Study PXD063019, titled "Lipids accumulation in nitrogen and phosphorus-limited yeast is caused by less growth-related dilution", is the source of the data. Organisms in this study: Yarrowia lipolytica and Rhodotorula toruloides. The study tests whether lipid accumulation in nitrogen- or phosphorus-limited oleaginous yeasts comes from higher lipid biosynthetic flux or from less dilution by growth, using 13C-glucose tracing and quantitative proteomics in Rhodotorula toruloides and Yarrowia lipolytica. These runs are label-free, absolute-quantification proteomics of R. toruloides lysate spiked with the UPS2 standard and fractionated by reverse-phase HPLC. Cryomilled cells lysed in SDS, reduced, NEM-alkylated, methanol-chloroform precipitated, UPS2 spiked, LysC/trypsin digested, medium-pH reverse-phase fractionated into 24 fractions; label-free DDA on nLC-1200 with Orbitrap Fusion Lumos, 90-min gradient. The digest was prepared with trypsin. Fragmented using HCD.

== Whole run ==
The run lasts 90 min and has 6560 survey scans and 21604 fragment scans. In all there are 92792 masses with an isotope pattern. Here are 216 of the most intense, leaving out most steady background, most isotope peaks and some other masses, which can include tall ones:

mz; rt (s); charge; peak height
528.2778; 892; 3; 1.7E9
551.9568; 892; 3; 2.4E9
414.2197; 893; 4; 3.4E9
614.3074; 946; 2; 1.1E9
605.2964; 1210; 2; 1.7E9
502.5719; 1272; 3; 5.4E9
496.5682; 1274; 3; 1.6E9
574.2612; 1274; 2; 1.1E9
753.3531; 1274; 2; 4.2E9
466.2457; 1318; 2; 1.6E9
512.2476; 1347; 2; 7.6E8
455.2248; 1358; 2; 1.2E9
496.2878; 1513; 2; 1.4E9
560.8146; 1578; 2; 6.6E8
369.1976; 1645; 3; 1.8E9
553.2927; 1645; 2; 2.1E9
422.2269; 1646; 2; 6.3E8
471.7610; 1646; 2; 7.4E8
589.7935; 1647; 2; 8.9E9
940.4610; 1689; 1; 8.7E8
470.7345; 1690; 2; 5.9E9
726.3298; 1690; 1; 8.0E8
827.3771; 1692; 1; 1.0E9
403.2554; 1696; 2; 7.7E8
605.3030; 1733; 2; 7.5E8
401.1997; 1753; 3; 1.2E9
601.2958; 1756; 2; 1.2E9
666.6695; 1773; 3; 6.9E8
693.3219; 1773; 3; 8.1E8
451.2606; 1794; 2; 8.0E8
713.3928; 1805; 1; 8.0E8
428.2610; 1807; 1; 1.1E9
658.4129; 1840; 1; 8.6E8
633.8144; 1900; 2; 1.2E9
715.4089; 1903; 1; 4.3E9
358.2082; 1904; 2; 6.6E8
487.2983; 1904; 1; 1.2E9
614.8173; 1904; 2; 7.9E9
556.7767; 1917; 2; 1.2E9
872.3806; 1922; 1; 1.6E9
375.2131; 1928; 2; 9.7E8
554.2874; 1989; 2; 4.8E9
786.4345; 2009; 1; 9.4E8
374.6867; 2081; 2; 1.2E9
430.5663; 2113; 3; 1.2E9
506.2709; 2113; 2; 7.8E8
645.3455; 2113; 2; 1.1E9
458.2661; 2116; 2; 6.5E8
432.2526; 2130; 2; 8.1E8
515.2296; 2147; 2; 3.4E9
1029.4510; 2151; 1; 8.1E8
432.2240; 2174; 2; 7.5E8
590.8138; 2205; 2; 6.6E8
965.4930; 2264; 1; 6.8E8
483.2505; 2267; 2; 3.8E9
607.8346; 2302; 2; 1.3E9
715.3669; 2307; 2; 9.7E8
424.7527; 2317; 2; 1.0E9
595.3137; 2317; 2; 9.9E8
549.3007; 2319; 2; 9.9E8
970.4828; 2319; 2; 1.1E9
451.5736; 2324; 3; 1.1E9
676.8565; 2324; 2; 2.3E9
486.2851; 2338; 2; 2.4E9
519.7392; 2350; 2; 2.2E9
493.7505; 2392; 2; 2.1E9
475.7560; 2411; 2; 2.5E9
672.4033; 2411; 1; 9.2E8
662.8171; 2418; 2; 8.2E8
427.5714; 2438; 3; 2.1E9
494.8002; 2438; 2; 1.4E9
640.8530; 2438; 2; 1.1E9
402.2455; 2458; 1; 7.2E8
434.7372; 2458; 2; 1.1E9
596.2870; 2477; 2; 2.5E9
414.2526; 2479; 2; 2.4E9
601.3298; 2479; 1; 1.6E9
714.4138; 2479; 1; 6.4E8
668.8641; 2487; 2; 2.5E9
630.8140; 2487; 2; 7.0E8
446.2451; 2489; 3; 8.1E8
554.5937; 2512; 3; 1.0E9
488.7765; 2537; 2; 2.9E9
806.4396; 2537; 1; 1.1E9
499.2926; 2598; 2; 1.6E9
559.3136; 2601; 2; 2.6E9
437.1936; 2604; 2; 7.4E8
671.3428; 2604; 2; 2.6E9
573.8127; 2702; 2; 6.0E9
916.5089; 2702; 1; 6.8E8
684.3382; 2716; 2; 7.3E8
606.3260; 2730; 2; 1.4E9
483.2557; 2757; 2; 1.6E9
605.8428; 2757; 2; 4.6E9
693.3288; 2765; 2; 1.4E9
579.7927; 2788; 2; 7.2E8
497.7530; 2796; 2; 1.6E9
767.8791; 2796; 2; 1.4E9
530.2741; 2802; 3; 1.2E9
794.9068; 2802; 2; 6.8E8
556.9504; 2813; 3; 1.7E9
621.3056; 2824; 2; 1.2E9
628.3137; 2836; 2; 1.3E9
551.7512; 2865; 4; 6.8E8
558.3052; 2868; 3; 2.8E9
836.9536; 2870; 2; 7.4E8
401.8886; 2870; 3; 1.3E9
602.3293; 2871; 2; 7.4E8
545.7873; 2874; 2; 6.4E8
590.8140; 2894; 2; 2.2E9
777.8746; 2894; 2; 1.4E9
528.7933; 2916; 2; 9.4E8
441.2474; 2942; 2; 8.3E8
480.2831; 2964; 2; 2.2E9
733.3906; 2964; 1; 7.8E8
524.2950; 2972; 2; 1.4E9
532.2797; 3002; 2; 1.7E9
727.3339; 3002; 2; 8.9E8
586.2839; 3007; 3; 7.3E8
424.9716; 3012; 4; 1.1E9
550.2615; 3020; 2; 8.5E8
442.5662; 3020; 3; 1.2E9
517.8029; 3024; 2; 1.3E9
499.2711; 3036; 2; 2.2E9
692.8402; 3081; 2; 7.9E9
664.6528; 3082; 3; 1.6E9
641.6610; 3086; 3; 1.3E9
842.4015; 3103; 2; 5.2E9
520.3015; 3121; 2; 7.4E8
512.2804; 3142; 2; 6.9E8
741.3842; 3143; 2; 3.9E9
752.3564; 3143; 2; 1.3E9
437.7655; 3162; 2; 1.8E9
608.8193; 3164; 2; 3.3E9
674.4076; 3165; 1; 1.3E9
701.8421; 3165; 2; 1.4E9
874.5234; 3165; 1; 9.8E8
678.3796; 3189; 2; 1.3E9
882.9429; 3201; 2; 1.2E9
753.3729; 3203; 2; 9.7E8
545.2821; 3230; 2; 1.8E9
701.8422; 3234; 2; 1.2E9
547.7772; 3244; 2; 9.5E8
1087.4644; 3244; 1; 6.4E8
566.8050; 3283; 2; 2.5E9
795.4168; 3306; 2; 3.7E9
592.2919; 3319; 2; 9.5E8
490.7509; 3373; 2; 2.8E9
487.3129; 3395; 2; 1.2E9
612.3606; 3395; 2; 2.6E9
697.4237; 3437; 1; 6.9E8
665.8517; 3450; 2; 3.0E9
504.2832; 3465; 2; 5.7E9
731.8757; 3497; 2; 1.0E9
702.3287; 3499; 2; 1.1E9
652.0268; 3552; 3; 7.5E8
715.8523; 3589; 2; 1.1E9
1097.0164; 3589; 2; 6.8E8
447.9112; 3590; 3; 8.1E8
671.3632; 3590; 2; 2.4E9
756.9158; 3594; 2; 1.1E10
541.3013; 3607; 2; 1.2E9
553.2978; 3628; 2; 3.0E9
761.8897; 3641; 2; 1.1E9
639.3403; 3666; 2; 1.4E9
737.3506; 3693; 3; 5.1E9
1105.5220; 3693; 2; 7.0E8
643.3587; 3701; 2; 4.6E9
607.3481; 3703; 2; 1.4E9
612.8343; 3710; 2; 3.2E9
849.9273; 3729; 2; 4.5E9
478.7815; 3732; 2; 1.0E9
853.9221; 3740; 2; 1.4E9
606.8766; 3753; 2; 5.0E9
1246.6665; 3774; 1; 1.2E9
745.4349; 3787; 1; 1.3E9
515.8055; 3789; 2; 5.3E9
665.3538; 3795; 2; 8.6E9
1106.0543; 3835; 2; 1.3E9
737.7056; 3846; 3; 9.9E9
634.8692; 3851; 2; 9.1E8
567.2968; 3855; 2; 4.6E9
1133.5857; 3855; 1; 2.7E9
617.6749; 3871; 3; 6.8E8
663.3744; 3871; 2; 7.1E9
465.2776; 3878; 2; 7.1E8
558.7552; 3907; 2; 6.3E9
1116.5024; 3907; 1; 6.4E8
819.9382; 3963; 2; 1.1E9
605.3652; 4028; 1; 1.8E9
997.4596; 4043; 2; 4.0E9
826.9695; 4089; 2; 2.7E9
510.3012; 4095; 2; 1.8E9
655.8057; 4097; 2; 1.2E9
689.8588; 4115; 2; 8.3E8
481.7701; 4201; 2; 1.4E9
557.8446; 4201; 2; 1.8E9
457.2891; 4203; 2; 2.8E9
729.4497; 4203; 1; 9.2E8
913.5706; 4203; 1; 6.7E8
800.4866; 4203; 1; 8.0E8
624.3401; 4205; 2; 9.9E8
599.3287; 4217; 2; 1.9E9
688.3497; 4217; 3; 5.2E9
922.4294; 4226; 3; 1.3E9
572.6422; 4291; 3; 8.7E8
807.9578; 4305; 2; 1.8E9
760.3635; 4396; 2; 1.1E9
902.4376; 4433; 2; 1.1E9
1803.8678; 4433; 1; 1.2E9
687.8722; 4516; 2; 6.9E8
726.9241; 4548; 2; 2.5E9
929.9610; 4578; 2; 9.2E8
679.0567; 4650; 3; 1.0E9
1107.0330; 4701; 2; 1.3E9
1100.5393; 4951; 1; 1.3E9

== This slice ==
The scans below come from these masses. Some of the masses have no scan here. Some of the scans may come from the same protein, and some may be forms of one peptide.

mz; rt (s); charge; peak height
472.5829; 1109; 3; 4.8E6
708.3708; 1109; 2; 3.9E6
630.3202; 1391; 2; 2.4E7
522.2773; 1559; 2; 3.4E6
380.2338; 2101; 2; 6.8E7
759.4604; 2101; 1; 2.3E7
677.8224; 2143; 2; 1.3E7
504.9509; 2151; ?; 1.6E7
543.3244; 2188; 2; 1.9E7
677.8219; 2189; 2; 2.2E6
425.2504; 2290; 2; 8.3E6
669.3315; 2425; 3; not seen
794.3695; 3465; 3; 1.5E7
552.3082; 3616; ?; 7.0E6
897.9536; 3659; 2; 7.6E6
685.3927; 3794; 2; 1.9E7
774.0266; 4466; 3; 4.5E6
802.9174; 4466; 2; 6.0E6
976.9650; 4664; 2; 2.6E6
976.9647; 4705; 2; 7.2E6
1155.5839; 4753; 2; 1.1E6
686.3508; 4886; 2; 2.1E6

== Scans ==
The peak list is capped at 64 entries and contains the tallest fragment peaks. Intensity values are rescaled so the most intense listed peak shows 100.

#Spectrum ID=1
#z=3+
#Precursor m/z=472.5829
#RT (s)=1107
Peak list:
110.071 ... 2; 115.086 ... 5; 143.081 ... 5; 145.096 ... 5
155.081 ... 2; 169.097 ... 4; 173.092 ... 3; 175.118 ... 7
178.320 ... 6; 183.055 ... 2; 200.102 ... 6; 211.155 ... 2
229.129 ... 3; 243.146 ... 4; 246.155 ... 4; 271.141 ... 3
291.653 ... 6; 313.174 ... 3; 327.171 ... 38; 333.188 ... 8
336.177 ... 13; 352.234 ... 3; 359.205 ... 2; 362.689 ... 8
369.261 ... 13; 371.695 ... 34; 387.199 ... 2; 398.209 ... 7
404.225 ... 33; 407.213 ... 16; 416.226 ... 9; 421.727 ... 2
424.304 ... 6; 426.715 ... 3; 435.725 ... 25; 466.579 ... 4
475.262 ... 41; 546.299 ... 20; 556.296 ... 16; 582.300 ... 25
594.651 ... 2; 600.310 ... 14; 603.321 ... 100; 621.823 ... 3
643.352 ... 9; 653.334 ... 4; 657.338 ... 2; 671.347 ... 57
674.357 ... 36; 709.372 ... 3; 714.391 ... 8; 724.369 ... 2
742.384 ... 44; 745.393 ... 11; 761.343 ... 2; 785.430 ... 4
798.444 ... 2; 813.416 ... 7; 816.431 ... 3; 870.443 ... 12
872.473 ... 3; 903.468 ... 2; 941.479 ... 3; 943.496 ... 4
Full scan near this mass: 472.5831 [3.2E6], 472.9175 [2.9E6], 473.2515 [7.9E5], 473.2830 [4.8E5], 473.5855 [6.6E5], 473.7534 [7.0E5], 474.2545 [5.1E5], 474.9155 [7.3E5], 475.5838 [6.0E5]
Assignment: RATSPSAAAGAAASAR (0.99)
From: ENTH domain-containing protein (AAT19DRAFT_9903, A0A2T0A195)
Identified fragments: 115.086 = AA-CO internal; 143.081 = AA internal; 145.096 = AT-CO internal; 155.081 = AT-H2O internal; 173.092 = AT internal; 175.118 = y1; 200.102 = b4-NH3^2; 229.129 = y2-NH3; 246.155 = y2; 271.141 = AAAG internal; 291.653 = b6-H2O^2; 327.171 = b7-H2O^2; 333.188 = y3; 336.177 = b7^2; 362.689 = b8-H2O^2; 371.695 = b8^2; 387.199 = y4-NH3; 404.225 = y4; 407.213 = b9^2; 416.226 = b4; 426.715 = b10-H2O^2; 435.725 = b10^2; 466.579 = p-H2O^3; 475.262 = y5; 546.299 = y6; 582.300 = b6-H2O; 600.310 = b6; 603.321 = y7; 643.352 = a7; 653.334 = b7-H2O; 657.338 = y8-NH3; 671.347 = b7; 674.357 = y8; 714.391 = a8; 724.369 = b8-H2O; 742.384 = b8; 745.393 = y9; 785.430 = a9; 813.416 = b9; 816.431 = y10; 870.443 = b10; 903.468 = y11; 941.479 = b11

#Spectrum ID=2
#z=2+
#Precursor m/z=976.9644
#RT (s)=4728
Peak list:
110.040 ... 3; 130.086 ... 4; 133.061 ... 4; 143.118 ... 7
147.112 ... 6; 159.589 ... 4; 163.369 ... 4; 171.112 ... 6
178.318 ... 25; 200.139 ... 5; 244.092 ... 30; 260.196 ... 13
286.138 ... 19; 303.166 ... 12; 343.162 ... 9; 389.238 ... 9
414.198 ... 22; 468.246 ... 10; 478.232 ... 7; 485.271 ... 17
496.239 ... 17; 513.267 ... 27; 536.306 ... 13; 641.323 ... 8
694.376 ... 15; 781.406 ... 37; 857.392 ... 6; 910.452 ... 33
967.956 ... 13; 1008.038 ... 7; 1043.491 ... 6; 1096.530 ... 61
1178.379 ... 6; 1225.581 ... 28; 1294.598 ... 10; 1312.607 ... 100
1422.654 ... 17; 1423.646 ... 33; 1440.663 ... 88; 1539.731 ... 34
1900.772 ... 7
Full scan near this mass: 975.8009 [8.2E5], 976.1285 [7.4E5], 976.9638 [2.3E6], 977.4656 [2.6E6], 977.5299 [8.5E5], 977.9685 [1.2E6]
Assignment: GLDQVQSEWESGTFEIK (0.99)
From: argininosuccinate lyase (FGENESH: predicted gene_17.56, A0A0K3CRK9)
Identified fragments: 130.086 = y1-NH3; 143.118 = a2; 147.112 = y1; 171.112 = b2; 244.092 = DQ internal; 260.196 = y2; 286.138 = b3; 343.162 = DQV internal; 389.238 = y3; 414.198 = b4; 485.271 = a5; 496.239 = b5-NH3; 513.267 = b5; 536.306 = y4; 641.323 = b6; 694.376 = y6; 781.406 = y7; 857.392 = b8; 910.452 = y8; 967.956 = p-H2O^2; 1043.491 = b9; 1096.530 = y9; 1225.581 = y10; 1294.598 = y11-H2O; 1312.607 = y11; 1422.654 = y12-H2O; 1423.646 = y12-NH3; 1440.663 = y12; 1539.731 = y13

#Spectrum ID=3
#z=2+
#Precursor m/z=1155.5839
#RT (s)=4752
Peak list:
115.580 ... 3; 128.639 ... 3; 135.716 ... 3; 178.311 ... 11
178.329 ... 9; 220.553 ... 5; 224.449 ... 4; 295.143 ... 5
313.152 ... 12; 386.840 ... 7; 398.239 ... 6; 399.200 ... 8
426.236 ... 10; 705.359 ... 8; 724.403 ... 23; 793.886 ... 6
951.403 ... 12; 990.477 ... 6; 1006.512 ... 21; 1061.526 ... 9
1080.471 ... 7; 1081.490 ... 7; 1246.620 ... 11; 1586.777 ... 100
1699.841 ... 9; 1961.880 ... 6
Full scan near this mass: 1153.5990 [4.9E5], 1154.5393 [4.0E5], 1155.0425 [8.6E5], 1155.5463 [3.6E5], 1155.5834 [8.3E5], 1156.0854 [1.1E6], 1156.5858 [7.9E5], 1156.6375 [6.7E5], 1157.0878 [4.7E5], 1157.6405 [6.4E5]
Assignment: AVQPSQIPGWGAQWVTSNVER (0.90)
From: Uncharacterized protein (FGENESH: predicted gene_12.129, A0A0K3CMA9)
Identified fragments: 295.143 = QPS-H2O internal; 313.152 = QPS internal; 426.236 = PSQI internal; 705.359 = y6; 724.403 = b7; 793.886 = y14^2; 1006.512 = y18^2; 1061.526 = y19-H2O^2; 1246.620 = y11; 1586.777 = y14; 1699.841 = y15

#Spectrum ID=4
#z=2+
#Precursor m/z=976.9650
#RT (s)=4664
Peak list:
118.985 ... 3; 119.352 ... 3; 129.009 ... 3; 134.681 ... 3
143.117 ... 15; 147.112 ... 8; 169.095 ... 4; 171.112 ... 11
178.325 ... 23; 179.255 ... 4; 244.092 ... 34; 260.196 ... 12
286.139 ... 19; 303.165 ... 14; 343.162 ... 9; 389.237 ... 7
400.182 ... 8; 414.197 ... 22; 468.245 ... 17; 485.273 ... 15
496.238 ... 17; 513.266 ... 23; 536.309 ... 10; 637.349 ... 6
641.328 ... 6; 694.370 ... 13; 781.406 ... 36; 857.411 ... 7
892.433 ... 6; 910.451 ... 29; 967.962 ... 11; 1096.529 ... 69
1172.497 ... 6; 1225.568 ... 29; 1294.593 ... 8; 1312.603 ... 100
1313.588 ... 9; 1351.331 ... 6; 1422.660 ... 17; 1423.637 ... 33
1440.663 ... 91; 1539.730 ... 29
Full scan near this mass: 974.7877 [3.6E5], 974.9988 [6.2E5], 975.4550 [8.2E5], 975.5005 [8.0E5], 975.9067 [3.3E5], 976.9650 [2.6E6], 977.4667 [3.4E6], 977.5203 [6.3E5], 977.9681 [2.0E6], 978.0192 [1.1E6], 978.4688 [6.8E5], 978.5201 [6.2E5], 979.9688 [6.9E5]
Same precursor as scan 2. Shared peaks include scan 2's y6, y7, y8, y9, y10, y11, y12 and y13.
Assignment: GLDQVQSEWESGTFEIK (0.99)
From: argininosuccinate lyase (FGENESH: predicted gene_17.56, A0A0K3CRK9)
Identified fragments: 143.117 = a2; 147.112 = y1; 171.112 = b2; 244.092 = DQ internal; 260.196 = y2; 286.139 = b3; 343.162 = DQV internal; 389.237 = y3; 414.197 = b4; 485.273 = a5; 496.238 = b5-NH3; 513.266 = b5; 536.309 = y4; 637.349 = y5; 641.328 = b6; 694.370 = y6; 781.406 = y7; 892.433 = y8-H2O; 910.451 = y8; 967.962 = p-H2O^2; 1096.529 = y9; 1225.568 = y10; 1294.593 = y11-H2O; 1312.603 = y11; 1422.660 = y12-H2O; 1423.637 = y12-NH3; 1440.663 = y12; 1539.730 = y13

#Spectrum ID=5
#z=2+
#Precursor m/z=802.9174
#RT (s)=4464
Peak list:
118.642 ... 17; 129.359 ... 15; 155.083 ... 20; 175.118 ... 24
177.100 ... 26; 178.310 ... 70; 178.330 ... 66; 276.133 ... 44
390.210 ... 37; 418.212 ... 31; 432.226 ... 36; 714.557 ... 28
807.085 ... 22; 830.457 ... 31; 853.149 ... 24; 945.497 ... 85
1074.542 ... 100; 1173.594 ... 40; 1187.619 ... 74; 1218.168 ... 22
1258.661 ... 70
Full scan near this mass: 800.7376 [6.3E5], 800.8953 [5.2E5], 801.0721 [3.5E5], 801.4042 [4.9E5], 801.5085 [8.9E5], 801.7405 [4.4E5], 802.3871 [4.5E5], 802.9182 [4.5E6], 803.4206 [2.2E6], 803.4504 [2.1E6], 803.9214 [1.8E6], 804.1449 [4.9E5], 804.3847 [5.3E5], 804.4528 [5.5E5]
Assignment: GFAAALEDDSILVQR (0.99)
From: Dopey, N-terminal-domain containing protein (FGENESH: predicted gene_2.245, A0A0K3C9K5)
Identified fragments: 175.118 = y1; 177.100 = a2; 276.133 = b3; 390.210 = a5; 418.212 = b5; 830.457 = y7; 945.497 = y8; 1074.542 = y9; 1187.619 = y10; 1258.661 = y11

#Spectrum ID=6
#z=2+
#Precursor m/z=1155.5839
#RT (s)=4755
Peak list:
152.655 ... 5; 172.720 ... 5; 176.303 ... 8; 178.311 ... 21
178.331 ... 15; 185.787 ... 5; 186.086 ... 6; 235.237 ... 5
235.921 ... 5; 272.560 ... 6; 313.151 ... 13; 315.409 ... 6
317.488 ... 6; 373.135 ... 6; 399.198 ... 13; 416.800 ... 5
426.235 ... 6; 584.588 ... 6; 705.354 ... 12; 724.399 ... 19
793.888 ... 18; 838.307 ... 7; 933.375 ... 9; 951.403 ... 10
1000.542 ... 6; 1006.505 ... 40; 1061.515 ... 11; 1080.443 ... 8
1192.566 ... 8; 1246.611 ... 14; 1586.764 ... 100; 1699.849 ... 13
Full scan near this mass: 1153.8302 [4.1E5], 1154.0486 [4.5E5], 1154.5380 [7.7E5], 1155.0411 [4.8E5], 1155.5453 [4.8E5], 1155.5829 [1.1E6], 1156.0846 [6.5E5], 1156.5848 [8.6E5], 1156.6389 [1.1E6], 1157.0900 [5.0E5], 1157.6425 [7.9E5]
The same precursor as scan 3 and at about the same time. Shared peaks include scan 3's b7, y6, y11, y14, y14^2, y15 and y18^2.
Assignment: AVQPSQIPGWGAQWVTSNVER (0.90)
From: Uncharacterized protein (FGENESH: predicted gene_12.129, A0A0K3CMA9)
Identified fragments: 313.151 = QPS internal; 426.235 = PSQI internal; 705.354 = y6; 724.399 = b7; 793.888 = y14^2; 1006.505 = y18^2; 1061.515 = y19-H2O^2; 1246.611 = y11; 1586.764 = y14; 1699.849 = y15

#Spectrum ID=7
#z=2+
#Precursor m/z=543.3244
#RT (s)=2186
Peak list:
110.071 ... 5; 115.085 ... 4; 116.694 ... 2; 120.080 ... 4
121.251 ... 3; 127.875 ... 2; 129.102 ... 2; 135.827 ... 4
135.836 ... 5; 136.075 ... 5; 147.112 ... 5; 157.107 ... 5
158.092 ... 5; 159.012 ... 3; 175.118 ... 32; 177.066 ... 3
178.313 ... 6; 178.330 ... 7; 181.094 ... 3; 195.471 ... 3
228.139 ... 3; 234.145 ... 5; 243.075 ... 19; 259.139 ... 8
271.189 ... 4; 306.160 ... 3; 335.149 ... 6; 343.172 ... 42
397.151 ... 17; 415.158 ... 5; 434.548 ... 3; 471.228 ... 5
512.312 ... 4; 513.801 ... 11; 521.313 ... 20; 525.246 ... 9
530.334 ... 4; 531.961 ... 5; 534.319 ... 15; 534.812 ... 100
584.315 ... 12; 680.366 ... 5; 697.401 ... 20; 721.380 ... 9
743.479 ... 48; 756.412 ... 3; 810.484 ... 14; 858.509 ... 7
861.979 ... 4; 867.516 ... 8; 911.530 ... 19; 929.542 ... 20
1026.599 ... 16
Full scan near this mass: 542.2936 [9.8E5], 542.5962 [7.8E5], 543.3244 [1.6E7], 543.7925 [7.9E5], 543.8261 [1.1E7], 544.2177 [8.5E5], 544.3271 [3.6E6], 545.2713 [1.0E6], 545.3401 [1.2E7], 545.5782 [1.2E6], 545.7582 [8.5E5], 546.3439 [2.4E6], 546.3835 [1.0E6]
Assignment: RADQILLTR (0.99)
From: Dopey, N-terminal-domain containing protein (FGENESH: predicted gene_2.245, A0A0K3C9K5)
Identified fragments: 157.107 = y1-H2O; 158.092 = y1-NH3; 175.118 = y1; 259.139 = y2-NH3; 343.172 = b3; 471.228 = b4; 534.319 = p-H2O^2; 534.812 = p-NH3^2; 584.315 = b5; 680.366 = b6-NH3; 697.401 = b6; 743.479 = y6; 810.484 = b7; 858.509 = y7; 911.530 = b8; 929.542 = y8

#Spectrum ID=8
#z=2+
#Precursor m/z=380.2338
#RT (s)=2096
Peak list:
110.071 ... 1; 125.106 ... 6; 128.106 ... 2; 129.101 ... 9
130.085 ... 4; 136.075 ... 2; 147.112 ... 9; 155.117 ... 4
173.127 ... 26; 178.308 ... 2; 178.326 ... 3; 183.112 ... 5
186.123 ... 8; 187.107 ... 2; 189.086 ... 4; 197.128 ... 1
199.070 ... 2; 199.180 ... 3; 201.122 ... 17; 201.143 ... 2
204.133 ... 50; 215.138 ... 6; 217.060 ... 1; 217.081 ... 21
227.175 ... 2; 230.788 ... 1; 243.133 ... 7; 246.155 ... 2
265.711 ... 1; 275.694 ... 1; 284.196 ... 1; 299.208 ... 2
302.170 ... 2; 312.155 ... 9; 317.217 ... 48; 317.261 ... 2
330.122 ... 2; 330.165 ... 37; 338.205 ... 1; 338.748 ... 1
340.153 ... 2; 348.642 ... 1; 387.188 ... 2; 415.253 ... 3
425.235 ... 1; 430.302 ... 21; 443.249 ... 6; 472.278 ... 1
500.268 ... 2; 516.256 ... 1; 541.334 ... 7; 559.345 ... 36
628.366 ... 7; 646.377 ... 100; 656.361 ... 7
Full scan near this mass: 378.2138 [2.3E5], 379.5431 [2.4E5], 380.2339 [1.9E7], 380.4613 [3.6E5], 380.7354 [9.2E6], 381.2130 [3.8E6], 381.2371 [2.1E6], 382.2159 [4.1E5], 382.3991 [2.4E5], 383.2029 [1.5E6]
Assignment: LSEIIGK (0.99)
From: argininosuccinate lyase (FGENESH: predicted gene_17.56, A0A0K3CRK9)
Identified fragments: 129.101 = y1-H2O; 130.085 = y1-NH3; 147.112 = y1; 173.127 = a2; 183.112 = b2-H2O; 186.123 = y2-H2O; 187.107 = y2-NH3; 189.086 = SE-CO internal; 199.070 = SE-H2O internal; 199.180 = II-CO internal; 201.122 = b2; 204.133 = y2; 215.138 = EI-CO internal; 217.081 = SE internal; 227.175 = II internal; 243.133 = EI internal; 284.196 = IIG internal; 299.208 = y3-H2O; 302.170 = a3; 312.155 = b3-H2O; 317.217 = y3; 330.165 = b3; 415.253 = a4; 425.235 = b4-H2O; 430.302 = y4; 443.249 = b4; 541.334 = y5-H2O; 559.345 = y5; 628.366 = y6-H2O; 646.377 = y6

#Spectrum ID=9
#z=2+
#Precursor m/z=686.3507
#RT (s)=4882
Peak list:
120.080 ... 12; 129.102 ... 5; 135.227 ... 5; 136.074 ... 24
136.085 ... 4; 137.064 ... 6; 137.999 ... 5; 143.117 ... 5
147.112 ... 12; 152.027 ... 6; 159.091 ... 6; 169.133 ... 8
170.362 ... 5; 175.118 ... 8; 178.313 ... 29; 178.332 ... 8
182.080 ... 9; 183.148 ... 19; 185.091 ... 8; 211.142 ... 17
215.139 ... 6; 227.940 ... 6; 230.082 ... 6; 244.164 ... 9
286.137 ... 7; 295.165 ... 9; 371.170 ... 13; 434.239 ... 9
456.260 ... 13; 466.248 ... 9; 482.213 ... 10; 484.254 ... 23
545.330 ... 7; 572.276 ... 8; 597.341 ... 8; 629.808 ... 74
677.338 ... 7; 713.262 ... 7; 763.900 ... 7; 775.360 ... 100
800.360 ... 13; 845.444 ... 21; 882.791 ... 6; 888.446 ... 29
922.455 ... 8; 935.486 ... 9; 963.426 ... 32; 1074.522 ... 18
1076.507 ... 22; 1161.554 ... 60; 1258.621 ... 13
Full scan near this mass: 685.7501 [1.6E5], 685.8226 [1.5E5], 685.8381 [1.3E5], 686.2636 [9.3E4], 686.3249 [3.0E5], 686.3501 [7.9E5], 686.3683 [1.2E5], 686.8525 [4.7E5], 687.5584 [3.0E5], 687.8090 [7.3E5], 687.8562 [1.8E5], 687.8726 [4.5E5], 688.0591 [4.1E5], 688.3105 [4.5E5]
Assignment: LPSWLPEDWTK (0.99)
From: Dopey, N-terminal-domain containing protein (FGENESH: predicted gene_2.245, A0A0K3C9K5)
Identified fragments: 129.102 = y1-H2O; 147.112 = y1; 159.091 = immonium W; 183.148 = a2; 185.091 = PS internal; 211.142 = b2; 371.170 = PSW internal; 434.239 = y3; 456.260 = a4; 466.248 = b4-H2O; 484.254 = b4; 572.276 = y9-H2O^2; 597.341 = b5; 629.808 = y10^2; 677.338 = p-H2O^2; 775.360 = y6; 888.446 = y7; 1074.522 = y8; 1161.554 = y9

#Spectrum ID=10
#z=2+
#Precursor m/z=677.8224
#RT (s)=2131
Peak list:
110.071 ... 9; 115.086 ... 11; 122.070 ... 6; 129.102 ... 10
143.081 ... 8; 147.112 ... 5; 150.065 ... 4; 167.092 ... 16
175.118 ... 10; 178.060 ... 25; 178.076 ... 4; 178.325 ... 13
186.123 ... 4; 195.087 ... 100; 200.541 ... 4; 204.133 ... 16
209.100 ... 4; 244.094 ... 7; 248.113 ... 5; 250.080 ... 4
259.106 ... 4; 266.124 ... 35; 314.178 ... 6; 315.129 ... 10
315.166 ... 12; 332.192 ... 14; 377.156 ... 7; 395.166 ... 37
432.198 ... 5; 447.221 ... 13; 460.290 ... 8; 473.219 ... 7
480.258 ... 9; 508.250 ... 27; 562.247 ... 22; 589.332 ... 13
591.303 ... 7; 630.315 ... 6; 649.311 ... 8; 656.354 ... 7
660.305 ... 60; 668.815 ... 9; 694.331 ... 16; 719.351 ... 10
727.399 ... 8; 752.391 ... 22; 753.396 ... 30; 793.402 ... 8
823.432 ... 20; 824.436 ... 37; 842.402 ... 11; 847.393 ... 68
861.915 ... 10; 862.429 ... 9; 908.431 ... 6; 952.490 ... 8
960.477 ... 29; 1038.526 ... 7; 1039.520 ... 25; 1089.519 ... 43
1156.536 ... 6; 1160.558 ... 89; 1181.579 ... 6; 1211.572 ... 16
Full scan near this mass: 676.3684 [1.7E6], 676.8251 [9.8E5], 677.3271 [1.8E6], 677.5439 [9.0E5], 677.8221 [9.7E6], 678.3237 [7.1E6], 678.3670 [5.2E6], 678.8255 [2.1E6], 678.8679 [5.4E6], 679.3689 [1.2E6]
Assignment: GHAEIWVDDQGK (0.99)
From: BY PROTMAP: gi|342319914|gb|EGU11859.1| Membrane protein [Rhodotorula glutinis ATCC 204091] (FGENESH: predicted gene_2.211, A0A0K3CDC5)
Identified fragments: 110.071 = immonium H; 129.102 = y1-H2O; 147.112 = y1; 167.092 = a2; 186.123 = y2-H2O; 195.087 = b2; 204.133 = y2; 244.094 = DQ internal; 248.113 = b3-H2O; 266.124 = b3; 315.166 = y3-NH3; 332.192 = y3; 377.156 = b4-H2O; 395.166 = b4; 447.221 = y4; 480.258 = a5; 508.250 = b5; 562.247 = y5; 649.311 = y11^2; 668.815 = p-H2O^2; 694.331 = b6; 793.402 = b7; 847.393 = y7; 908.431 = b8; 960.477 = y8; 1089.519 = y9; 1160.558 = y10

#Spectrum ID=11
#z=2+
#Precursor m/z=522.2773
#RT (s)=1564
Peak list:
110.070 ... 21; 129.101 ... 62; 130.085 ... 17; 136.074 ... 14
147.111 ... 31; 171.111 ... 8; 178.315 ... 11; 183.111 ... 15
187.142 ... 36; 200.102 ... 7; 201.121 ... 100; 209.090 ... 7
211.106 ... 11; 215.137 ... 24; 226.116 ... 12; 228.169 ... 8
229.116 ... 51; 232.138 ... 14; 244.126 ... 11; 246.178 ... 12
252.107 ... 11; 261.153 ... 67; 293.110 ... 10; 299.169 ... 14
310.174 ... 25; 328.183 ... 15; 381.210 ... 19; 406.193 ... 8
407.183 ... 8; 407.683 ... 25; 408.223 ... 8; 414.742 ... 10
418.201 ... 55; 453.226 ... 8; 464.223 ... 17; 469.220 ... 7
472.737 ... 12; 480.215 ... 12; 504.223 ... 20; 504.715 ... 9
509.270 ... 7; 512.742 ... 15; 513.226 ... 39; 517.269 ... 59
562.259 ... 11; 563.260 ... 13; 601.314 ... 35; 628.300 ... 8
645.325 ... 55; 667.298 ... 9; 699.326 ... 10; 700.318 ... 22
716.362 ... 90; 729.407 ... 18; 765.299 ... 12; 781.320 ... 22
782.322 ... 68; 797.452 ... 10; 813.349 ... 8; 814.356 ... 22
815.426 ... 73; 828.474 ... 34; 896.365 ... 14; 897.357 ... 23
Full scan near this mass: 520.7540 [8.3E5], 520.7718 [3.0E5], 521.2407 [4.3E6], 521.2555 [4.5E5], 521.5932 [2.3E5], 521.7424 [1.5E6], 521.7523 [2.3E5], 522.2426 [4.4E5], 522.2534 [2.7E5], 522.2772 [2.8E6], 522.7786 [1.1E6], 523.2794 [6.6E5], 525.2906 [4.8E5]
Assignment: EVVAQVGEGR (0.99)
From: Uncharacterized protein (FGENESH: predicted gene_11.324, A0A0K3CMQ6)
Identified fragments: 201.121 = a2; 211.106 = b2-H2O; 229.116 = b2; 232.138 = y2; 299.169 = VAQ internal; 310.174 = b3-H2O; 328.183 = b3; 381.210 = b4-H2O; 418.201 = y4; 509.270 = b5-H2O; 517.269 = y5; 628.300 = y6-NH3; 645.325 = y6; 716.362 = y7; 815.426 = y8

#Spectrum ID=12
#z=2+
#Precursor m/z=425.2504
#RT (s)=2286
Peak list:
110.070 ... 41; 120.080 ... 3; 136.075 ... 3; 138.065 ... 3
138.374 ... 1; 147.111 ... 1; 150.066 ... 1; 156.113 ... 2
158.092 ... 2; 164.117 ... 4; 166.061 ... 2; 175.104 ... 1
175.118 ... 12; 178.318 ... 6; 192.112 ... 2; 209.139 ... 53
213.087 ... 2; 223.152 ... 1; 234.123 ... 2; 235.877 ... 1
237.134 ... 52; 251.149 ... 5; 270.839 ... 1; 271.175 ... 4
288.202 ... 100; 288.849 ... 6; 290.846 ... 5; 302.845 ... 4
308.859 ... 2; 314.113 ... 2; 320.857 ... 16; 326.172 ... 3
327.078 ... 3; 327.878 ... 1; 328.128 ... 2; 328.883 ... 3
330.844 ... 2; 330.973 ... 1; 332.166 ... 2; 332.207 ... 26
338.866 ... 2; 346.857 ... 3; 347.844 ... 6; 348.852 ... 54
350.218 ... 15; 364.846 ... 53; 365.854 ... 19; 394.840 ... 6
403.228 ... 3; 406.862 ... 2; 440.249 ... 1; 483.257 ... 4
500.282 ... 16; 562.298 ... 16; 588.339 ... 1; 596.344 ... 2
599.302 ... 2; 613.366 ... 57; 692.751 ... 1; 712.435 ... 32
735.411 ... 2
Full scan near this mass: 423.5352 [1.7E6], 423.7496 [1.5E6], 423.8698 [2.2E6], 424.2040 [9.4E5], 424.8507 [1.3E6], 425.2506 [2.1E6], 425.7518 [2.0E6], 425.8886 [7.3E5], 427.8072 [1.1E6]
Assignment: HVLPDLR (0.95)
From: Dopey, N-terminal-domain containing protein (FGENESH: predicted gene_2.245, A0A0K3C9K5)
Identified fragments: 110.070 = immonium H; 158.092 = y1-NH3; 175.118 = y1; 209.139 = a2; 213.087 = PD internal; 237.134 = b2; 271.175 = y2-NH3; 288.202 = y2; 326.172 = LPD internal; 332.207 = b3-H2O; 350.218 = b3; 403.228 = y3; 483.257 = y4-NH3; 500.282 = y4; 562.298 = b5; 596.344 = y5-NH3; 613.366 = y5; 712.435 = y6

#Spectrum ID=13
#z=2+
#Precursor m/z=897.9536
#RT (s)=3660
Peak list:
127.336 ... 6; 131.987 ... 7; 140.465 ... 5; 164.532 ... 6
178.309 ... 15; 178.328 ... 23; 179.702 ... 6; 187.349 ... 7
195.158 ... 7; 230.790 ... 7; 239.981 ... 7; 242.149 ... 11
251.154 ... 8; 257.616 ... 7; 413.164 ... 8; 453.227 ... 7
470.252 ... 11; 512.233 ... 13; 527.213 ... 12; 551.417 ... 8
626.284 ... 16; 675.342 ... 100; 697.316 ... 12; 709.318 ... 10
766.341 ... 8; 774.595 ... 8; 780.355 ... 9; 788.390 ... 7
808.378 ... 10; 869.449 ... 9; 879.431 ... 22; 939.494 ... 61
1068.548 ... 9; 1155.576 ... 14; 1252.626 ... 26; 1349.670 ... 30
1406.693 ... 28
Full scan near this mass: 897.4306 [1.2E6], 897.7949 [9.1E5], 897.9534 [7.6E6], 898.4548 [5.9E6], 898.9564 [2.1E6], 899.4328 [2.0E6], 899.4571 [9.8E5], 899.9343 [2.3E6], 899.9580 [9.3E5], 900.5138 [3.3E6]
Assignment: GIAFGPPSEPPVDTSPAR (0.90)
From: BY PROTMAP: gi|342321017|gb|EGU12955.1| Proteophosphoglycan ppg4 [Rhodotorula glutinis ATCC 204091] (FGENESH: predicted gene_5.505, A0A0K3CBH1)
Identified fragments: 242.149 = b3; 470.252 = y9^2; 675.342 = y13^2; 869.449 = y17^2; 939.494 = y9; 1068.548 = y10; 1155.576 = y11; 1252.626 = y12; 1349.670 = y13; 1406.693 = y14

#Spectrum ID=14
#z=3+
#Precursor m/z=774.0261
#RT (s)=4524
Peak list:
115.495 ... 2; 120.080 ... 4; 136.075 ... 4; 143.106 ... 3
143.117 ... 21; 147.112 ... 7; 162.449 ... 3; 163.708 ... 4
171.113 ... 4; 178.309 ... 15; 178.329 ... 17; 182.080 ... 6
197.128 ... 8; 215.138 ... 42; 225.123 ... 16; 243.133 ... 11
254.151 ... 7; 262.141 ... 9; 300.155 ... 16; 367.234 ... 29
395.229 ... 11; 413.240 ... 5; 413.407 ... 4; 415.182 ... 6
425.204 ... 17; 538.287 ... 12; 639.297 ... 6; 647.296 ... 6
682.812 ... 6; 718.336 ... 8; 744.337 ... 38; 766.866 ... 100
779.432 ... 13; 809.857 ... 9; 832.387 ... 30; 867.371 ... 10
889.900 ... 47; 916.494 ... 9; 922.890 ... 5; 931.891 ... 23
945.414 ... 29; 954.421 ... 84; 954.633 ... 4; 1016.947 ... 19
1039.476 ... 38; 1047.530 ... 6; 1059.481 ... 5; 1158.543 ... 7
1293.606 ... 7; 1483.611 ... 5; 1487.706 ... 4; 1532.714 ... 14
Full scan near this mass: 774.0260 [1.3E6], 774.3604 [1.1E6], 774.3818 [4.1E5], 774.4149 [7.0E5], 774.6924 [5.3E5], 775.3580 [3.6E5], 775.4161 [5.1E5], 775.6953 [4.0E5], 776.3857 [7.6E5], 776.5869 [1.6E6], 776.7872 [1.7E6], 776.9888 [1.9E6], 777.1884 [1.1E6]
Assignment: ELGIEDM(ox)PAAC(nem)MHGAIIYDK as its M+2 isotope (0.85); ELGIEDMPAAC(nem)M(ox)HGAIIYDK as its M+2 isotope (0.10)
The peaks do not settle the modification site.
From: BY PROTMAP: gi|472584915|gb|EMS22490.1| HAD-superfamily hydrolase, subfamily IIB [Rhodosporidium toruloides NP11] gi|647400949|emb|CDR46822.1| RHTO0S13e02256g1_1 [Rhodosporidium toruloides] (FGENESH: predicted gene_16.150, A0A0K3CQJ0)
Identified fragments, taking the likeliest candidate: 136.075 = immonium Y; 147.112 = y1; 215.138 = a2; 225.123 = b2-H2O; 243.133 = b2; 262.141 = y2; 300.155 = b3; 395.229 = b4-H2O; 413.240 = b4; 415.182 = GIED internal; 425.204 = y3; 538.287 = y4; 639.297 = b6-H2O; 779.432 = y7; 916.494 = y8; 954.421 = b9-H2O; 1047.530 = y9

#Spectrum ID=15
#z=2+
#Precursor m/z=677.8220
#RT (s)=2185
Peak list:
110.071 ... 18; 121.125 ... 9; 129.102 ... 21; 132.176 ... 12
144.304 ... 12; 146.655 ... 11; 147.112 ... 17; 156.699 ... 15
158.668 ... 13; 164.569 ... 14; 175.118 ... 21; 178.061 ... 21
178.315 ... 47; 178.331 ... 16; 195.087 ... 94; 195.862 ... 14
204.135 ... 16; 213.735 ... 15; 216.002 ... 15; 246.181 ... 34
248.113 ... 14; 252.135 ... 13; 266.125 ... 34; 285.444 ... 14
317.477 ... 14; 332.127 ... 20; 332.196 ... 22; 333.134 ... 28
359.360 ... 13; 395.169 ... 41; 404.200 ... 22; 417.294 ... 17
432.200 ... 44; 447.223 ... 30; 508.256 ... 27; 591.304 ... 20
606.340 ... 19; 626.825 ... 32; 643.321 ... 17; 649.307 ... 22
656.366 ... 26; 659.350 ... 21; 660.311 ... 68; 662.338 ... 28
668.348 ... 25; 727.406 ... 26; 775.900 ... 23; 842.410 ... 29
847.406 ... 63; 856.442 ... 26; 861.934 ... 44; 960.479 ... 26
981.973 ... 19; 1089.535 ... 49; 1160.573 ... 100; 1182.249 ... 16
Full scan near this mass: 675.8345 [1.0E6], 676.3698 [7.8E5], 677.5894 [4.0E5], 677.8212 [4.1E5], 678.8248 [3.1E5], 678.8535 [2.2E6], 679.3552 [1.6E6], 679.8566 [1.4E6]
The same precursor as scan 10. The peaks in common include scan 10's y2, y3, y4, y7, y8, y9, y10 and y11^2.
Assignment: GHAEIWVDDQGK (0.99)
From: BY PROTMAP: gi|342319914|gb|EGU11859.1| Membrane protein [Rhodotorula glutinis ATCC 204091] (FGENESH: predicted gene_2.211, A0A0K3CDC5)
Identified fragments: 110.071 = immonium H; 129.102 = y1-H2O; 147.112 = y1; 195.087 = b2; 204.135 = y2; 248.113 = b3-H2O; 266.125 = b3; 332.196 = y3; 395.169 = b4; 447.223 = y4; 508.256 = b5; 649.307 = y11^2; 847.406 = y7; 960.479 = y8; 1089.535 = y9; 1160.573 = y10

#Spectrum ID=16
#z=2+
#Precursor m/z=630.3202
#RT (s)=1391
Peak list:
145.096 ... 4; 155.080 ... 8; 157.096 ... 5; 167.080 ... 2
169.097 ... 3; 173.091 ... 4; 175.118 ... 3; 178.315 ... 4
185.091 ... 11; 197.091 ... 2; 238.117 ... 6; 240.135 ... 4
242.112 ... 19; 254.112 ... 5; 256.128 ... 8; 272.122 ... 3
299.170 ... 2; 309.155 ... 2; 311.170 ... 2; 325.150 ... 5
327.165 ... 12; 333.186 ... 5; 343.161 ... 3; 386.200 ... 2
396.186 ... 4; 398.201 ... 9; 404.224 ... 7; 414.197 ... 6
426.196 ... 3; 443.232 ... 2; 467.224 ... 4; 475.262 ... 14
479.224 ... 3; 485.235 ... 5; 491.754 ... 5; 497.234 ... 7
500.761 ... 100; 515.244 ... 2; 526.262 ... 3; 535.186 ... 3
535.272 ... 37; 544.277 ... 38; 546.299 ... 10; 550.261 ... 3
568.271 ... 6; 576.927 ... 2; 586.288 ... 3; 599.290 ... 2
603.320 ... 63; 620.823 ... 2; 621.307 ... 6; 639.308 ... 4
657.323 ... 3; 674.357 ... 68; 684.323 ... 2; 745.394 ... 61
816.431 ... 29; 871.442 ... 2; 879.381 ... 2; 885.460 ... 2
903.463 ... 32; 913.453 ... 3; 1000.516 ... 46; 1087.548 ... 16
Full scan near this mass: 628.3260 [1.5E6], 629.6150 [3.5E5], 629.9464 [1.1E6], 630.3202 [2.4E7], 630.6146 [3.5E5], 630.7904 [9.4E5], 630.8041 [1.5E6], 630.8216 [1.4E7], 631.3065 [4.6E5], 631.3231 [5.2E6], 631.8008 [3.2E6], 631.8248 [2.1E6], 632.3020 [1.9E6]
Relative to scan 1, the neutral mass is about 156.10 Da lighter. Shared peaks include that scan's y4, y5, y6, y7, y8, y9, y10 and y11. Shifted by that mass: that scan's b7 to 515.244 (b6 here), b8 to 586.288 (b7 here), b9 to 657.323 (b8 here).
Assignment: ATSPSAAAGAAASAR (0.99)
From: ENTH domain-containing protein (AAT19DRAFT_9903, A0A2T0A195)
Identified fragments: 145.096 = a2; 155.080 = b2-H2O; 157.096 = SP-CO internal; 167.080 = SP-H2O internal; 173.091 = b2; 175.118 = y1; 185.091 = SP internal; 238.117 = PSA-H2O internal; 242.112 = b3-H2O; 254.112 = SPS-H2O internal; 256.128 = PSA internal; 272.122 = SPS internal; 327.165 = PSAA internal; 333.186 = y3; 343.161 = SPSA internal; 398.201 = PSAAA internal; 404.224 = y4; 426.196 = b5-H2O; 443.232 = y11-H2O^2; 475.262 = y5; 491.754 = y12-H2O^2; 497.234 = b6-H2O; 500.761 = y12^2; 515.244 = b6; 535.272 = y13-H2O^2; 544.277 = y13^2; 546.299 = y6; 568.271 = b7-H2O; 586.288 = b7; 603.320 = y7; 639.308 = b8-H2O; 657.323 = b8; 674.357 = y8; 745.394 = y9; 816.431 = y10; 885.460 = y11-H2O; 903.463 = y11; 1000.516 = y12; 1087.548 = y13

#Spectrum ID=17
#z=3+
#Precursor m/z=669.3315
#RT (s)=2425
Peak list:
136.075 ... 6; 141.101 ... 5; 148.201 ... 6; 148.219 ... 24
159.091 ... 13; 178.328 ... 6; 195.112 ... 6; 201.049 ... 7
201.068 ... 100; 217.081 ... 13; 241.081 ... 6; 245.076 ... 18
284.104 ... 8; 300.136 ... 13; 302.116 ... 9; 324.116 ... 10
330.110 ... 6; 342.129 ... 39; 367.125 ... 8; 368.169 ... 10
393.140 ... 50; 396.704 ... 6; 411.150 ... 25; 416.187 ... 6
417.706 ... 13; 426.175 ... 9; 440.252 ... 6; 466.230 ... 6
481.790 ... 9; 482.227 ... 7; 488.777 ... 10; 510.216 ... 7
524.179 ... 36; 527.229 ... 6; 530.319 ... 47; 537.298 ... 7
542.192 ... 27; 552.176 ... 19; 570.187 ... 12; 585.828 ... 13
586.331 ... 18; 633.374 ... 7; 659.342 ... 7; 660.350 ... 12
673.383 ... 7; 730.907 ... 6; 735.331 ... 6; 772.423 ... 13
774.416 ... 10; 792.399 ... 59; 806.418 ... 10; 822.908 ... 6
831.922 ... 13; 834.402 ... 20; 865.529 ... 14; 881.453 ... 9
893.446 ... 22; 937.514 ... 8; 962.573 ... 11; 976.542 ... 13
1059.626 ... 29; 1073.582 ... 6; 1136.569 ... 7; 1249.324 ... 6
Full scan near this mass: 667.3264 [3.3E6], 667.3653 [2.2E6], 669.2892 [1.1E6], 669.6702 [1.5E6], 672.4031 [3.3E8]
Assignment: DEVDSDSGAAPPPLASRPPK (0.90)
From: Actin cytoskeleton-regulatory complex protein SLA1 (FGENESH: predicted gene_2.249, A0A0K3C6B2)
Identified fragments: 217.081 = a2; 245.076 = b2; 481.790 = y9^2; 530.319 = y10^2; 673.383 = y14^2; 730.907 = y15^2; 774.416 = y16^2; 822.908 = y17-H2O^2; 831.922 = y17^2; 865.529 = y8; 881.453 = y18^2; 962.573 = y9; 1059.626 = y10

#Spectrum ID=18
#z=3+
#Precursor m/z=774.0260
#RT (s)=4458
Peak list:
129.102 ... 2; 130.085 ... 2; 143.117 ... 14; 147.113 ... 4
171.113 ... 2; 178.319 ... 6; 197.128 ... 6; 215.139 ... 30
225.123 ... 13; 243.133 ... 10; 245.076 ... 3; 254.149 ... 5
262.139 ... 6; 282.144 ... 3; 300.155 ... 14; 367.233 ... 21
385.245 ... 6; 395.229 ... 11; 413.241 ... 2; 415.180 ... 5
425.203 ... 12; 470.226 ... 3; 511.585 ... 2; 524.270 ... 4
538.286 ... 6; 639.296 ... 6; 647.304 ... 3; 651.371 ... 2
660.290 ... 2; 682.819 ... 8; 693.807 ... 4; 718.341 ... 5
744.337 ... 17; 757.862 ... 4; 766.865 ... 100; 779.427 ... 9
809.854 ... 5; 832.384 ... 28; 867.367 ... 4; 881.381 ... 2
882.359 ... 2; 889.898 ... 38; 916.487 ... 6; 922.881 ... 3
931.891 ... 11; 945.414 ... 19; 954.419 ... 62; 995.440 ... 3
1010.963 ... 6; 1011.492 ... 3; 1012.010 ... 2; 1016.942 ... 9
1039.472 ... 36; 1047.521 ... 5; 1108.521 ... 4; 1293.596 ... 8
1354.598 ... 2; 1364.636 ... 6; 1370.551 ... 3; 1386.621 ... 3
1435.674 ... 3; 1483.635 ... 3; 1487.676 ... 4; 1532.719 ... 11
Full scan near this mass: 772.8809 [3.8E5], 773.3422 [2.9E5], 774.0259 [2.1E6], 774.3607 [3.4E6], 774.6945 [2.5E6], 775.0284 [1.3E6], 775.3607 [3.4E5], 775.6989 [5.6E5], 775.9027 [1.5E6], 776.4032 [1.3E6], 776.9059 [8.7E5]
Assignment: ELGIEDM(ox)PAAC(nem)MHGAIIYDK as its M+2 isotope (0.98)
From: BY PROTMAP: gi|472584915|gb|EMS22490.1| HAD-superfamily hydrolase, subfamily IIB [Rhodosporidium toruloides NP11] gi|647400949|emb|CDR46822.1| RHTO0S13e02256g1_1 [Rhodosporidium toruloides] (FGENESH: predicted gene_16.150, A0A0K3CQJ0)
Identified fragments: 129.102 = y1-H2O; 130.085 = y1-NH3; 147.113 = y1; 215.139 = a2; 225.123 = b2-H2O; 243.133 = b2; 262.139 = y2; 282.144 = b3-H2O; 300.155 = b3; 385.245 = a4; 395.229 = b4-H2O; 413.241 = b4; 415.180 = GIED internal; 425.203 = y3; 524.270 = y9^2; 538.286 = y4; 639.296 = b6-H2O; 651.371 = y5; 757.862 = y13^2; 779.427 = y7; 916.487 = y8; 954.419 = b9-H2O; 1047.521 = y9

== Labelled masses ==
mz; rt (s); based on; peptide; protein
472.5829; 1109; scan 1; RATSPSAAAGAAASAR; ENTH domain-containing protein (A0A2T0A195)
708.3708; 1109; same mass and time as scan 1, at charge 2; RATSPSAAAGAAASAR; ENTH domain-containing protein (A0A2T0A195)
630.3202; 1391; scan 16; ATSPSAAAGAAASAR; ENTH domain-containing protein (A0A2T0A195)
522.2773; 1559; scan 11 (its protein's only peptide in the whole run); EVVAQVGEGR; Uncharacterized protein (A0A0K3CMQ6) (rests on one peptide)
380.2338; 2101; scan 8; LSEIIGK; argininosuccinate lyase (A0A0K3CRK9)
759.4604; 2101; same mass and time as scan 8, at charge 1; LSEIIGK; argininosuccinate lyase (A0A0K3CRK9)
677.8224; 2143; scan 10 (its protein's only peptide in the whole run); GHAEIWVDDQGK; BY PROTMAP: gi|342319914|gb|EGU11859.1| Membrane protein [Rhodotorula glutinis ATCC 204091] (A0A0K3CDC5) (rests on one peptide)
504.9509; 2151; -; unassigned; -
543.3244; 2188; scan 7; RADQILLTR; Dopey, N-terminal-domain containing protein (A0A0K3C9K5)
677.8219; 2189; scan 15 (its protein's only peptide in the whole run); GHAEIWVDDQGK; BY PROTMAP: gi|342319914|gb|EGU11859.1| Membrane protein [Rhodotorula glutinis ATCC 204091] (A0A0K3CDC5) (rests on one peptide)
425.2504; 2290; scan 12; HVLPDLR; Dopey, N-terminal-domain containing protein (A0A0K3C9K5)
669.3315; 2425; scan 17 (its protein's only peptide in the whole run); DEVDSDSGAAPPPLASRPPK; Actin cytoskeleton-regulatory complex protein SLA1 (A0A0K3C6B2) (rests on one peptide)
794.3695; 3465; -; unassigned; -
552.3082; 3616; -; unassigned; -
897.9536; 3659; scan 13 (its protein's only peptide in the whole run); GIAFGPPSEPPVDTSPAR; BY PROTMAP: gi|342321017|gb|EGU12955.1| Proteophosphoglycan ppg4 [Rhodotorula glutinis ATCC 204091] (A0A0K3CBH1) (rests on one peptide)
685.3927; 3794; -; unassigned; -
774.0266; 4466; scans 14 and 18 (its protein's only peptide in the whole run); ELGIEDM(ox)PAAC(nem)MHGAIIYDK as its M+2 isotope; BY PROTMAP: gi|472584915|gb|EMS22490.1| HAD-superfamily hydrolase, subfamily IIB [Rhodosporidium toruloides NP11] gi|647400949|emb|CDR46822.1| RHTO0S13e02256g1_1 [Rhodosporidium toruloides] (A0A0K3CQJ0) (rests on one peptide)
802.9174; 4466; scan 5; GFAAALEDDSILVQR; Dopey, N-terminal-domain containing protein (A0A0K3C9K5)
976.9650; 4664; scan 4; GLDQVQSEWESGTFEIK; argininosuccinate lyase (A0A0K3CRK9)
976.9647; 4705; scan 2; GLDQVQSEWESGTFEIK; argininosuccinate lyase (A0A0K3CRK9)
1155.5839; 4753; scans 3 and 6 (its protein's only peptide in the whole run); AVQPSQIPGWGAQWVTSNVER; Uncharacterized protein (A0A0K3CMA9) (rests on one peptide)
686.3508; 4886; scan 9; LPSWLPEDWTK; Dopey, N-terminal-domain containing protein (A0A0K3C9K5)

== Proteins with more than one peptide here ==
- Scans 1 and 16: 2 peptides of ENTH domain-containing protein (AAT19DRAFT_9903, A0A2T0A195). These scans cover residues 256-271 of its 514 residues.
- Scans 2, 4 and 8: 2 peptides of argininosuccinate lyase (FGENESH: predicted gene_17.56, A0A0K3CRK9). These scans cover residues 69-85 and 99-105 of its 468 residues.
- Scans 5, 7, 9 and 12: 4 peptides of Dopey, N-terminal-domain containing protein (FGENESH: predicted gene_2.245, A0A0K3C9K5). These scans cover residues 295-309, 331-339, 678-688 and 1508-1514 of its 1877 residues.